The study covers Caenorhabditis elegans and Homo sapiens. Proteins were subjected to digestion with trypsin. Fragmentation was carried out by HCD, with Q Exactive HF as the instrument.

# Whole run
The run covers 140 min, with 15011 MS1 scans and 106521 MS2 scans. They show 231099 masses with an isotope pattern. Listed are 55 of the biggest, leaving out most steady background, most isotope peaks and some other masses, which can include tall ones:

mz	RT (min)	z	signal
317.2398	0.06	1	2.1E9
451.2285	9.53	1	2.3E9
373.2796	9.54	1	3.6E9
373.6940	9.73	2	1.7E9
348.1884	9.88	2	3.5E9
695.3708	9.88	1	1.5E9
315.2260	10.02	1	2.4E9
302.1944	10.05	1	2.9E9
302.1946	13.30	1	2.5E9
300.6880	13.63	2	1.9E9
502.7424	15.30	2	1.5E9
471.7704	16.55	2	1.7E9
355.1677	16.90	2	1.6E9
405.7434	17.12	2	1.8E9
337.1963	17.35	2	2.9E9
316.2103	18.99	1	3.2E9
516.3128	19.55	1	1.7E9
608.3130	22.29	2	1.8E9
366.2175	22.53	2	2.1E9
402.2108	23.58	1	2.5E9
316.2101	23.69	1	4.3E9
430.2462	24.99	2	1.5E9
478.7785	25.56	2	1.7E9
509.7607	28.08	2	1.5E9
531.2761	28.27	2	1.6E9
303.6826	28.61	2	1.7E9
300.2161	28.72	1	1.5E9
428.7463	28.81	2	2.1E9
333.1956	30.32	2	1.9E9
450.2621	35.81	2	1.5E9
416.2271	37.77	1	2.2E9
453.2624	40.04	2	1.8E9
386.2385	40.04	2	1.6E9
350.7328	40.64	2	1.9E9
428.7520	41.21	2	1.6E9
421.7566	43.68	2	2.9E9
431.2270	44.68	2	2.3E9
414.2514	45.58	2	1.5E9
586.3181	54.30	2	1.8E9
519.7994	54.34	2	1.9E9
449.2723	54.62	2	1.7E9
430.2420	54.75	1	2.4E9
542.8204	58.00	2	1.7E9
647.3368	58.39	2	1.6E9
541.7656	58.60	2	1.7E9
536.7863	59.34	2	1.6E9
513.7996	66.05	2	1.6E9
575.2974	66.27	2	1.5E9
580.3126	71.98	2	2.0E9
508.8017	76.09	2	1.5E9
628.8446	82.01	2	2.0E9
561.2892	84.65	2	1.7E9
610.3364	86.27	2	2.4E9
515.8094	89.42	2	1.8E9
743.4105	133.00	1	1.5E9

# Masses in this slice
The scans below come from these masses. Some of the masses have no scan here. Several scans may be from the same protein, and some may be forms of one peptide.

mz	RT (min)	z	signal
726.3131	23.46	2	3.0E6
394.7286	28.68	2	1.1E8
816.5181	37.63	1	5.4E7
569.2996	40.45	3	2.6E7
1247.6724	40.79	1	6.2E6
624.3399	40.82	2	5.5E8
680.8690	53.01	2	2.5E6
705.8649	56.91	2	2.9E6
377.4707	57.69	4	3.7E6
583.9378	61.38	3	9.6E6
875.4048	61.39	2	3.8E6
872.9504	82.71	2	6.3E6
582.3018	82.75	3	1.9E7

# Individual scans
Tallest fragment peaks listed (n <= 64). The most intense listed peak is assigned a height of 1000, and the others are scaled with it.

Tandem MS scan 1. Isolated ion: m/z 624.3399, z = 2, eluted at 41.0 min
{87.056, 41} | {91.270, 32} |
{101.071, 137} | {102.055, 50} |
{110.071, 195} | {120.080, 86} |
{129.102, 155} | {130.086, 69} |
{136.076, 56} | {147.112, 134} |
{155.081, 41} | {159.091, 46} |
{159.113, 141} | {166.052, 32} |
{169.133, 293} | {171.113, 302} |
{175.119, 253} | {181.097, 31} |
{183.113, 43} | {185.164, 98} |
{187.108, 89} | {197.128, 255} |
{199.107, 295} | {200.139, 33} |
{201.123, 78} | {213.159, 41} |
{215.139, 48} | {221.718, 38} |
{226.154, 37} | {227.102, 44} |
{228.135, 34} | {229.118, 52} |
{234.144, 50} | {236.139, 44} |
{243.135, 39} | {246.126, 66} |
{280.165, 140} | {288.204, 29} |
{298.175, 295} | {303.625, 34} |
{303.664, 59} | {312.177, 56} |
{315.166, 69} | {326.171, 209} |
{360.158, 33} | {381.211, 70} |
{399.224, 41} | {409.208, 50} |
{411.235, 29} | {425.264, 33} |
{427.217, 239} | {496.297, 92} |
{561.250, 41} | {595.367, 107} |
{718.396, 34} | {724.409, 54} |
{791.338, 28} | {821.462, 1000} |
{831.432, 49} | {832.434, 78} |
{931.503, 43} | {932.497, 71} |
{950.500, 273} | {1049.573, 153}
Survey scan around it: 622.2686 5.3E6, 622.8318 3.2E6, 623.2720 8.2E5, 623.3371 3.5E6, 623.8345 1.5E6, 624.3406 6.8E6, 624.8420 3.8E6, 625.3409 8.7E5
Peaks accounted for: 821.46 y7, 171.11 a2, 298.18 b3, 199.11 b2, 169.13 int(PV-CO), 950.50 y8, 197.13 int(PV), 175.12 y1, 427.22 b4, 326.17 int(PVE), 110.07 Imm-H, 1049.57 y9, 280.17 b3-H2O, 595.37 y5, 496.30 y4, 201.12 int(VE-CO), 932.50 y8-H2O, 312.18 y2, 724.41 y6, 229.12 int(VE), 102.06 Imm-E, 409.21 b4-H2O, 227.10 int(EP), 399.22 a4, 425.26 y3, 181.10 b2-H2O, 411.24 y7(2+)
ID: TPVEPEVAIHR [99%]
Source protein: Small ribosomal subunit protein uS10 (RPS20, P60866, Homo sapiens)

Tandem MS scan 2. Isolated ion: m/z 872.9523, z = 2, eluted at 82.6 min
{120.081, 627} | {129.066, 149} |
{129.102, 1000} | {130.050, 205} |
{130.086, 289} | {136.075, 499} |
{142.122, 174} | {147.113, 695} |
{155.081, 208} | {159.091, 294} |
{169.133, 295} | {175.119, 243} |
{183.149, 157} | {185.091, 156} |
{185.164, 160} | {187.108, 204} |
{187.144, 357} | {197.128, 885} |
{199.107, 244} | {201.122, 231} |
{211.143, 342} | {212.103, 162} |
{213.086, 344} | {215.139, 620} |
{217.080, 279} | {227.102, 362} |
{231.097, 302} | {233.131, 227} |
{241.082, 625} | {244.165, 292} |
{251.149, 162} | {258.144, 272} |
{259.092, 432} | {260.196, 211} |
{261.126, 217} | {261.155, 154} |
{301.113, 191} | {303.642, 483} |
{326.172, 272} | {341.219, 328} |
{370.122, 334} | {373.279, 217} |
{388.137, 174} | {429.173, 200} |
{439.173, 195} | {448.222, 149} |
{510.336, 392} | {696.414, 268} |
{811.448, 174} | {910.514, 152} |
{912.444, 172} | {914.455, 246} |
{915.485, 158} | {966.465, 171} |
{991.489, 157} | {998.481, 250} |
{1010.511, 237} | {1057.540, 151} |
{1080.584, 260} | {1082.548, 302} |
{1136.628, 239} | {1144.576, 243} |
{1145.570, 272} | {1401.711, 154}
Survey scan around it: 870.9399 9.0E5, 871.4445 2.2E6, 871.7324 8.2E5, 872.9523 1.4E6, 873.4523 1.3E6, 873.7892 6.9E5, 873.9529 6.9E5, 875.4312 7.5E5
Peaks accounted for: 129.10 y1-H2O, 197.13 b2-H2O, 147.11 y1, 215.14 b2, 510.34 y4, 187.14 a2, 159.09 Imm-W, 130.09 y1-NH3, 258.14 int(SGL), 326.17 b3-H2O, 1145.57 y9 13C, 696.41 y5, 1080.58 y9-CH4SO, 1144.58 y9, 373.28 y3, 260.20 y2, 439.17 int(DWH), 811.45 y6, 1401.71 y12, 910.51 y7, 1057.54 y8
ID: LTESGLSM(+15.99)VDWHLIK [99%]
Source protein: Heme A synthase COX15 (COX15, Q7KZN9, Homo sapiens)

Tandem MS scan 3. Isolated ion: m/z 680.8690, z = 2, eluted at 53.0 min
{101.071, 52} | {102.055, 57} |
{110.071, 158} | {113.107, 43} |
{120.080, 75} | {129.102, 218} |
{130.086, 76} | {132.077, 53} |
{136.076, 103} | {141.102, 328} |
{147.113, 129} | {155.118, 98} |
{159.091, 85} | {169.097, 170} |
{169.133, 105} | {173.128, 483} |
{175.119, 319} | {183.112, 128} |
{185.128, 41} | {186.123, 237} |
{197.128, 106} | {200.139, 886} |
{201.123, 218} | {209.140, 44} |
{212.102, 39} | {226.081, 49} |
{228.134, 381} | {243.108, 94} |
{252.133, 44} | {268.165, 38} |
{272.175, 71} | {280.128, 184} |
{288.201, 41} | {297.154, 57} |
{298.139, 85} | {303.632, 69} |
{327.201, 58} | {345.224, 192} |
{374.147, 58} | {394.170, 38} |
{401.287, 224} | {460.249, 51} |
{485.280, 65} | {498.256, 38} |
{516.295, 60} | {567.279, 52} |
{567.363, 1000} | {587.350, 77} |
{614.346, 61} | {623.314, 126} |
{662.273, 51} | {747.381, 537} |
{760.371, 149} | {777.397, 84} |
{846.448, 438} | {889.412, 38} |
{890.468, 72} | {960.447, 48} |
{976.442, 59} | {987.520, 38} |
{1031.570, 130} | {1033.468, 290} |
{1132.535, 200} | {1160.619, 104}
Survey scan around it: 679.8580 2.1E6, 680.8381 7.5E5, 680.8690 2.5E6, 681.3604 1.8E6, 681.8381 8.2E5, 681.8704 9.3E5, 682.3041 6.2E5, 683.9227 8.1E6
Peaks accounted for: 747.38 y6, 173.13 a2, 846.45 y7, 175.12 y1, 401.29 y3, 201.12 b2, 1031.57 y8, 183.11 b2-H2O, 1160.62 y9, 587.35 y5, 614.35 b5, 516.30 y8(2+), 102.06 Imm-E, 960.45 b8, 288.20 y2, 498.26 b4-NH3
ID: SLEK(+57.02)VC(+57.02)ADLIR [90%]
Source protein: Small ribosomal subunit protein uS10 (RPS20, P60866, Homo sapiens)

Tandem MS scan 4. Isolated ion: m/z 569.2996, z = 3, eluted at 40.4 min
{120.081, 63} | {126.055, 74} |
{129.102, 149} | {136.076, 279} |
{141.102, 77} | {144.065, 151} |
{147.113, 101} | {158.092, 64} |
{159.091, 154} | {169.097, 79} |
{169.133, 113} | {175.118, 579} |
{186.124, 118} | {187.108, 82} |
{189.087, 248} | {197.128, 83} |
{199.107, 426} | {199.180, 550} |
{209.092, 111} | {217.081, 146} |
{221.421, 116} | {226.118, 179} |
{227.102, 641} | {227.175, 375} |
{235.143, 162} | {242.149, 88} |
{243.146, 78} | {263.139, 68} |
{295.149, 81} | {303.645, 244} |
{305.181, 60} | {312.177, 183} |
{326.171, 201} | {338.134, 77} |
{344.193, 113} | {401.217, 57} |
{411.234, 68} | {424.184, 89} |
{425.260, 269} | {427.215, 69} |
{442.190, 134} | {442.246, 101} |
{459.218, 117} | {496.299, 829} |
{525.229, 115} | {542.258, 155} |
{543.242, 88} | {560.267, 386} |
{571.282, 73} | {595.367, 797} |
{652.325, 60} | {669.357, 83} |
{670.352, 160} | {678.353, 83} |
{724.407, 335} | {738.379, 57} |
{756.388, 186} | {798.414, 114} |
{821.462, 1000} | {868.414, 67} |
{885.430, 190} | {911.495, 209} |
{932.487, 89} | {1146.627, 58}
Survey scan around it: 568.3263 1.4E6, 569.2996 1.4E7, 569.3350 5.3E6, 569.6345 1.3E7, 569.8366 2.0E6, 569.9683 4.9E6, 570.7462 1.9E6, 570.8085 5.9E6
Compared with scan 1, the neutral mass is about 458.21 Da heavier. Recurring here: that scan's y1, y2, y3, y4, y5, y6, y7 and y7(2+). Shifted by that mass: that scan's b3 to 756.39 (b7 here), b4 to 885.43 (b8 here).
Peaks accounted for: 821.46 y7, 496.30 y4, 595.37 y5, 227.10 int(EP), 175.12 y1, 199.11 int(TP), 560.27 b5, 724.41 y6, 425.26 y3, 189.09 a2, 326.17 int(PVE), 885.43 b8, 756.39 b7, 312.18 y2, 542.26 b5-H2O, 217.08 b2, 442.19 b4-NH3, 459.22 b4, 344.19 int(TGK(+57.02)), 169.13 int(PV-CO), 209.09 int(EP-H2O), 932.49 y8-H2O, 543.24 b5-NH3, 197.13 int(PV), 295.15 y2-NH3, 243.15 int(GK(+57.02)), 427.22 int(TPVE), 411.23 y7(2+), 158.09 y1-NH3, 1146.63 y10, 738.38 b7-H2O
ID: DTGK(+57.02)TPVEPEVAIHR [70%]
Source protein: Small ribosomal subunit protein uS10 (RPS20, P60866, Homo sapiens), if the peptide is right

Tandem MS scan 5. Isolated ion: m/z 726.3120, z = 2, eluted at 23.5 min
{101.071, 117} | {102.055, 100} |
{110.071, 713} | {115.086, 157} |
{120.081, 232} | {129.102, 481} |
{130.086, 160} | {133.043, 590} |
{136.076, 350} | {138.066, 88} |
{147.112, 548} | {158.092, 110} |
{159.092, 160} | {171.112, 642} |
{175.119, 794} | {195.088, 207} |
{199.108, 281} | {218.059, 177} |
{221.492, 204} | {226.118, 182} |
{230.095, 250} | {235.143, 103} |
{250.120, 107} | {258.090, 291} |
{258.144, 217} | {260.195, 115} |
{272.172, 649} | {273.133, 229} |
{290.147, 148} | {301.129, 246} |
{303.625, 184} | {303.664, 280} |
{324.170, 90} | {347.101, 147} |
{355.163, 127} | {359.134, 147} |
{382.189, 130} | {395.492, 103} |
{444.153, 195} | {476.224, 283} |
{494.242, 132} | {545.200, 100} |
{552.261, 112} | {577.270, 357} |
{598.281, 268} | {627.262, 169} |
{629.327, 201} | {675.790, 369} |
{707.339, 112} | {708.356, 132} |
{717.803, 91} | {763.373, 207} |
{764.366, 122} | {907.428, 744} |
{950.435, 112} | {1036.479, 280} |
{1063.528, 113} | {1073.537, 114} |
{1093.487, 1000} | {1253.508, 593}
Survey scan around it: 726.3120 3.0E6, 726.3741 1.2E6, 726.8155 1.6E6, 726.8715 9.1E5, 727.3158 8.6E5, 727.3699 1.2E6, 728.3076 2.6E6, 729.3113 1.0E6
Peaks accounted for: 1093.49 y9, 175.12 y1, 907.43 y7, 171.11 a2, 1253.51 y10, 133.04 Imm-C(cam), 675.79 y11(2+), 577.27 y4, 258.09 int(PC(+57.02)), 476.22 y3, 199.11 b2, 1036.48 y8, 230.10 int(PC(+57.02)-CO), 763.37 y5, 444.15 int(PC(+57.02)GE), 218.06 int(C(+57.02)G), 627.26 y10(2+), 159.09 Imm-W, 290.15 y2, 347.10 int(C(+57.02)GE), 359.13 b3, 158.09 y1-NH3, 102.06 Imm-E, 545.20 b5, 717.80 p-NH3(2+)
ID: TPC(+57.02)GEGSK(+58.01)TWDR [75%]
Source protein: Small ribosomal subunit protein uS10 (RPS20, P60866, Homo sapiens), if the peptide is right

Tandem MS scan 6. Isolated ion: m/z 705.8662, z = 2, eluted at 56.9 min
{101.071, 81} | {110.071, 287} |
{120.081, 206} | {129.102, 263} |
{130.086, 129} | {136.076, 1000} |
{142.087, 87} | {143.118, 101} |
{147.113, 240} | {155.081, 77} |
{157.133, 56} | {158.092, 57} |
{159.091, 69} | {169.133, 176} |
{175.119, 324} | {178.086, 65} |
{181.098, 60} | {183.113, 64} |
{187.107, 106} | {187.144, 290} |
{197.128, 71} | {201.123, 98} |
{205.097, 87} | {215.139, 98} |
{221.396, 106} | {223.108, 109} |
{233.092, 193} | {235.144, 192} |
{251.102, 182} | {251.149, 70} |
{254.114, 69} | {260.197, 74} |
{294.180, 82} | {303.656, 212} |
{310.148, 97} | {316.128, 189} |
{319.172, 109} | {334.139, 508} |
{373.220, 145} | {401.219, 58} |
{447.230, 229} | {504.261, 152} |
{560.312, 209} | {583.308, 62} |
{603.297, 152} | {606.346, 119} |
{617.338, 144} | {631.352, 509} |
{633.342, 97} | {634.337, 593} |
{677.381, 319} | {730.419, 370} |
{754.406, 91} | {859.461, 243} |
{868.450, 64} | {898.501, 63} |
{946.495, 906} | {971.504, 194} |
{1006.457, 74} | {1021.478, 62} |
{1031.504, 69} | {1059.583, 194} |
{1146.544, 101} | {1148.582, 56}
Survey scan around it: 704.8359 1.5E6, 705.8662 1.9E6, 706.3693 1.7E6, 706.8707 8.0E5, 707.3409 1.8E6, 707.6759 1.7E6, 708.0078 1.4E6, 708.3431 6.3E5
Peaks accounted for: 136.08 Imm-Y, 946.50 y9, 631.35 y6, 334.14 b3-H2O, 730.42 y7, 175.12 y1, 187.14 int(TI-CO), 859.46 y8, 447.23 y4, 560.31 y5, 1059.58 y10, 233.09 b2-H2O, 251.10 b2, 319.17 y3, 223.11 a2, 201.12 int(IS), 215.14 int(TI), 101.07 Imm-Q, 197.13 int(TI-H2O), 183.11 int(IS-H2O), 158.09 y1-NH3
ID: YSTISEVALQSGR [99%]
Source protein: Heme A synthase COX15 (COX15, Q7KZN9, Homo sapiens)

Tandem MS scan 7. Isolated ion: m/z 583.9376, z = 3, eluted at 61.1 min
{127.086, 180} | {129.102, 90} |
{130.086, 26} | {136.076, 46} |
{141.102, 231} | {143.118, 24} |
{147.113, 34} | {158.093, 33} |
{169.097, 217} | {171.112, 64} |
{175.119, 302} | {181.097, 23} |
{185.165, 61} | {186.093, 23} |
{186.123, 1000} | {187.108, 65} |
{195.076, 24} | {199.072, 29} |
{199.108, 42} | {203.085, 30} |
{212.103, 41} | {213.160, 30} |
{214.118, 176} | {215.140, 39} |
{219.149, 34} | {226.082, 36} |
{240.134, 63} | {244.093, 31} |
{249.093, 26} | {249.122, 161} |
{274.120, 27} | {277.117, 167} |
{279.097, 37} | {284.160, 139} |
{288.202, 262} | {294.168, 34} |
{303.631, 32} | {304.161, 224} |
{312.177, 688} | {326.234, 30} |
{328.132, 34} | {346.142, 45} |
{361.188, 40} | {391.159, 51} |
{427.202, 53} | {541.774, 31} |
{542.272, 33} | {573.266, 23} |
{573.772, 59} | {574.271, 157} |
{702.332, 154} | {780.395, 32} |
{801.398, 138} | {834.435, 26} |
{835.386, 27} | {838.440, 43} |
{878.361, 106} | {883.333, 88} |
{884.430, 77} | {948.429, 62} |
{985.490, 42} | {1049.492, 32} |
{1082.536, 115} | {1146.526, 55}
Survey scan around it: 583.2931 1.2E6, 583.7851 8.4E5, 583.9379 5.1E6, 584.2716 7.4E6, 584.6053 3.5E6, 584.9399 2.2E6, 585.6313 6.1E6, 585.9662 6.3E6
Peaks accounted for: 186.12 a2, 312.18 y2, 175.12 y1, 214.12 b2, 277.12 int(FE), 249.12 int(FE-CO), 574.27 y4, 702.33 y5, 801.40 y6, 1082.54 y9-CH4SO, 884.43 y7-CH4SO, 171.11 int(PT-CO), 948.43 y7, 573.77 y9(2+), 1146.53 y9, 427.20 y3, 391.16 int(FEN), 346.14 int(PTM(+15.99)), 985.49 y8-CH4SO, 199.11 int(PT), 212.10 int(NP), 361.19 b3, 226.08 int(EN-H2O), 294.17 y2-H2O, 328.13 int(PTM(+15.99)-H2O), 542.27 y9-CH4SO(2+) 13C, 158.09 y1-NH3, 1049.49 y8, 244.09 int(EN), 541.77 y9-CH4SO(2+), 181.10 int(PT-H2O), 573.27 int(PTM(+15.99)VQ)
ID: NVFENPTM(+15.99)VQFDHR [99%]
Source protein: Heme A synthase COX15 (COX15, Q7KZN9, Homo sapiens)

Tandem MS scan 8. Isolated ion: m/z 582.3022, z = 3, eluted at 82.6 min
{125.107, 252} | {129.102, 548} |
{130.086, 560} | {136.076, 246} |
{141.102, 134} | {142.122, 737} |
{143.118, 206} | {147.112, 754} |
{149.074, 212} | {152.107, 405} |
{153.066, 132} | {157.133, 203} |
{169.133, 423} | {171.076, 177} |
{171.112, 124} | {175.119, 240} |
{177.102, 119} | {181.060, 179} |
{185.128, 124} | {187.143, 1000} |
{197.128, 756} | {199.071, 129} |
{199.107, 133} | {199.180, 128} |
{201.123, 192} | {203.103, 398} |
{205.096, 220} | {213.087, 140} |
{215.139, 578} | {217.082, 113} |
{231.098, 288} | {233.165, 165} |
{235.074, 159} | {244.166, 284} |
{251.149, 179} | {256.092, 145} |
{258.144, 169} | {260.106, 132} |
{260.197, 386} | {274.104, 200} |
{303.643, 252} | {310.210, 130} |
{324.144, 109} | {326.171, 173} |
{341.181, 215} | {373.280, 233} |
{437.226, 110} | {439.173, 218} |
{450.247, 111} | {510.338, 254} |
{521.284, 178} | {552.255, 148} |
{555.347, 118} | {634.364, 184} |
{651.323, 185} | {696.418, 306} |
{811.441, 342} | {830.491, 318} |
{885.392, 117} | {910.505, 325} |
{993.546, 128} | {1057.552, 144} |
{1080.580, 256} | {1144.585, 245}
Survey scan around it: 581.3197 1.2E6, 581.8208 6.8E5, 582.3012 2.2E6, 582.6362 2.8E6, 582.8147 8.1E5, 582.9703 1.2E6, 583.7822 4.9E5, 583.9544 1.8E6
Same neutral mass as scan 2, in a different charge state and at about the same time. Recurring here: that scan's y2, y3, y4, y5, y6, y7, y8 and y9.
Peaks accounted for: 187.14 y3(2+), 197.13 b2-H2O, 147.11 y1, 215.14 b2, 130.09 y1-NH3, 129.10 y1-H2O, 260.20 y2, 811.44 y6, 910.51 y7, 696.42 y5, 1080.58 y9-CH4SO, 510.34 y4, 1144.59 y9, 373.28 y3, 439.17 int(DWH), 274.10 int(ESG), 326.17 b3-H2O, 258.14 int(SGL), 552.26 int(DWHL), 256.09 int(ESG-H2O), 1057.55 y8, 993.55 y8-CH4SO, 437.23 int(WHL)
ID: LTESGLSM(+15.99)VDWHLIK [99%]
Source protein: Heme A synthase COX15 (COX15, Q7KZN9, Homo sapiens)
Probably co-isolated: FGEPVLAGFAR/2 at m/z 582.31, with 175.12 y1, 205.10 b2, 450.25 y4, 521.28 y5, 634.36 y6, 830.49 y8

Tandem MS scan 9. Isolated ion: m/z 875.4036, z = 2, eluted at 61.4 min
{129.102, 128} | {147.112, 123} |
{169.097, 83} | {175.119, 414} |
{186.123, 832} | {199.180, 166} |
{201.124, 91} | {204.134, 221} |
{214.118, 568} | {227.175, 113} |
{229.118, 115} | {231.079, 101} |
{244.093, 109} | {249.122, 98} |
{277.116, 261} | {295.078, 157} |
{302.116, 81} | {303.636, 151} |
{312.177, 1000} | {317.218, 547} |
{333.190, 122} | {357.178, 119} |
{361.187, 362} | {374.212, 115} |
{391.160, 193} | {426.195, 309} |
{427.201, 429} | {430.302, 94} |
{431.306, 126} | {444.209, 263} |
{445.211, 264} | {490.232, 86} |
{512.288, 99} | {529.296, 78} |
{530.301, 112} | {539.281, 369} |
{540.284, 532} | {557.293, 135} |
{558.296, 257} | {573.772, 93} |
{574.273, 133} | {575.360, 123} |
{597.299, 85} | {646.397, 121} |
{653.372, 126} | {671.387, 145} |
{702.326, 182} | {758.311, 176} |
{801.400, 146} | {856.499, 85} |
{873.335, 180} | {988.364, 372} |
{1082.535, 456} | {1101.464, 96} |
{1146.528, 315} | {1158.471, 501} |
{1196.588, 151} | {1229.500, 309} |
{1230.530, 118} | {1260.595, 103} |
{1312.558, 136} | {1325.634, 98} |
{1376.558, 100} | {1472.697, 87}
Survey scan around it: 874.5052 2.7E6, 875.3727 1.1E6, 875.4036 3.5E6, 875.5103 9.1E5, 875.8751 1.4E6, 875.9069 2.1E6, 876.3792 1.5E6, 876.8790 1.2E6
The same neutral mass as scan 7, at another charge and at about the same time. The peaks in common include scan 7's y1, y2, y3, y4, y5, y6, y9 and y9(2+).
Peaks accounted for: 312.18 y2, 186.12 a2, 214.12 b2, 1082.54 y9-CH4SO, 427.20 y3, 175.12 y1, 361.19 b3, 1146.53 y9, 445.21 int(PTM(+15.99)V), 391.16 int(FEN), 702.33 y5, 801.40 y6, 574.27 y4, 333.19 a3, 573.77 y9(2+), 1472.70 y12-CH4SO, 490.23 b4
ID: NVFENPTM(+15.99)VQFDHR [99%]
Source protein: Heme A synthase COX15 (COX15, Q7KZN9, Homo sapiens)

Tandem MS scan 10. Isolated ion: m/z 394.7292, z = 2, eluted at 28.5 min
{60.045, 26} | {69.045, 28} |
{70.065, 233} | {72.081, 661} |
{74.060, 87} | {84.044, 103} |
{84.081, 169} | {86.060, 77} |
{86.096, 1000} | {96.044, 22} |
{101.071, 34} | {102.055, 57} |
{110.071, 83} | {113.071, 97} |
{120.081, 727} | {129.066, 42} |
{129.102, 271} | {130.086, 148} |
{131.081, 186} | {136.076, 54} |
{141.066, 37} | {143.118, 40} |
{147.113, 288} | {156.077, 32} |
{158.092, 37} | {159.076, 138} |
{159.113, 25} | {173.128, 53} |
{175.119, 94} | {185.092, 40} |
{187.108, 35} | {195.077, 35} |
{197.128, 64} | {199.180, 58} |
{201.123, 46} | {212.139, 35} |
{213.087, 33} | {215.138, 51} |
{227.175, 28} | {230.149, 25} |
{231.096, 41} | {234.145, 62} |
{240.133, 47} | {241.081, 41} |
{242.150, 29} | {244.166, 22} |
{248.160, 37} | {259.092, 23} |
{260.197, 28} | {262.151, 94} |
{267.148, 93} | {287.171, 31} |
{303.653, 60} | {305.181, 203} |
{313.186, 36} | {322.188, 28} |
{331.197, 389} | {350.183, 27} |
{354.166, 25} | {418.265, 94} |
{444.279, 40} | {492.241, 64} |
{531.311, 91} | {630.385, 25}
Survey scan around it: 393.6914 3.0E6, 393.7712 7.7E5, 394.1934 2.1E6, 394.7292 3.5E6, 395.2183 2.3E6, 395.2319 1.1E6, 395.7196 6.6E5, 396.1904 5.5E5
Peaks accounted for: 86.10 Imm-L/I, 72.08 Imm-V, 331.20 y3, 147.11 y1, 129.10 y1-H2O, 70.07 Imm-P, 131.08 a2, 84.08 Imm-K-NH3, 130.09 y1-NH3, 159.08 b2, 531.31 y5, 74.06 Imm-T, 234.15 y2, 173.13 int(TV-CO), 240.13 b3-H2O, 201.12 int(TV), 444.28 y4, 185.09 int(PS), 141.07 b2-H2O, 313.19 y3-H2O, 187.11 int(VS), 60.05 Imm-S, 230.15 a3, 630.39 y6, 159.11 int(VS-CO)
ID: GTVSLPSK [99%]
Source protein: Heme A synthase COX15 (COX15, Q7KZN9, Homo sapiens)

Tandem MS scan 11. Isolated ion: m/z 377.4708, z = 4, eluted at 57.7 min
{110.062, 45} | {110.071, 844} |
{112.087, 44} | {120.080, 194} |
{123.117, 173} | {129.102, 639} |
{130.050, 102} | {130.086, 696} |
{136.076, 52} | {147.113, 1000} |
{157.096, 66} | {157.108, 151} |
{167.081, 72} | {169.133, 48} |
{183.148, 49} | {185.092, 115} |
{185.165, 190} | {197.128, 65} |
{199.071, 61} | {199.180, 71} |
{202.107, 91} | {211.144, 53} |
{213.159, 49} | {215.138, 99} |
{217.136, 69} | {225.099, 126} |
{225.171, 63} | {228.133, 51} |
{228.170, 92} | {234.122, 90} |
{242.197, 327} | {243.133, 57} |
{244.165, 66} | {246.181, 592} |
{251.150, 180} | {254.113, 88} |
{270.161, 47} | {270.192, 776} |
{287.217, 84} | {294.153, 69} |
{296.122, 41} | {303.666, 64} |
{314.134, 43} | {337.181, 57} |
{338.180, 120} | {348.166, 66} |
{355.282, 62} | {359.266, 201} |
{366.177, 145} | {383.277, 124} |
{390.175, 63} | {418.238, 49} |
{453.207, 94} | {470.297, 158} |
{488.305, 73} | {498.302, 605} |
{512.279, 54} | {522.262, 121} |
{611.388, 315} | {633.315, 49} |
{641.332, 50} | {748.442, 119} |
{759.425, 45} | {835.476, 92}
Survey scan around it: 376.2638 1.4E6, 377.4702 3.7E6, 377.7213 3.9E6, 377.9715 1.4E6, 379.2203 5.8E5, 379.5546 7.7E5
Peaks accounted for: 147.11 y1, 110.07 Imm-H, 270.19 b2, 130.09 y1-NH3, 129.10 y1-H2O, 498.30 b4, 246.18 y2, 242.20 a2, 611.39 b5, 359.27 y3, 185.17 int(IV-CO), 251.15 int(LH), 470.30 y4-H2O, 366.18 int(DLH), 225.10 int(HS), 383.28 b3, 338.18 int(LHS), 748.44 b6, 185.09 int(SP), 215.14 int(EI-CO), 453.21 int(DLHS), 835.48 b7, 228.17 y2-H2O, 488.31 y4, 167.08 int(SP-H2O), 157.10 int(SP-CO), 355.28 a3, 243.13 int(EI), 418.24 b7(2+), 213.16 int(IV), 759.43 y7, 112.09 Imm-R-NH3, 314.13 int(PSE), 296.12 int(PSE-H2O)
ID: RLIDLHSPSEIVK [99%]
Source protein: Small ribosomal subunit protein uS10 (RPS20, P60866, Homo sapiens)

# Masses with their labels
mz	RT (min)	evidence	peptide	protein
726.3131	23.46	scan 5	TPC(+57.02)GEGSK(+58.01)TWDR (uncertain)	RPS20, if the peptide is right
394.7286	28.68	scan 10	GTVSLPSK	COX15
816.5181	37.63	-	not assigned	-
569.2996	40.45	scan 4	DTGK(+57.02)TPVEPEVAIHR (uncertain)	RPS20, if the peptide is right
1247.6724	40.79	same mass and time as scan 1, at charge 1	TPVEPEVAIHR	RPS20
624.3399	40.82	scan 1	TPVEPEVAIHR	RPS20
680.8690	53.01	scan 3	SLEK(+57.02)VC(+57.02)ADLIR	RPS20
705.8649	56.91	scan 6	YSTISEVALQSGR	COX15
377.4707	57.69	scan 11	RLIDLHSPSEIVK	RPS20
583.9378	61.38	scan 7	NVFENPTM(+15.99)VQFDHR	COX15
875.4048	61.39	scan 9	NVFENPTM(+15.99)VQFDHR	COX15
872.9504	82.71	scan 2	LTESGLSM(+15.99)VDWHLIK	COX15
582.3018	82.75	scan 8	LTESGLSM(+15.99)VDWHLIK	COX15

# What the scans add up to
- Scans 1, 3 and 11: 3 peptides of Small ribosomal subunit protein uS10 (RPS20, P60866, Homo sapiens). These scans cover residues 9-19, 31-41 and 87-99 of its 119 residues. Scans 4 and 5 may belong here too.
- Scans 2, 6, 7, 8, 9 and 10: 4 peptides of Heme A synthase COX15 (COX15, Q7KZN9, Homo sapiens). These scans cover residues 43-63, 92-106 and 314-327 of its 410 residues.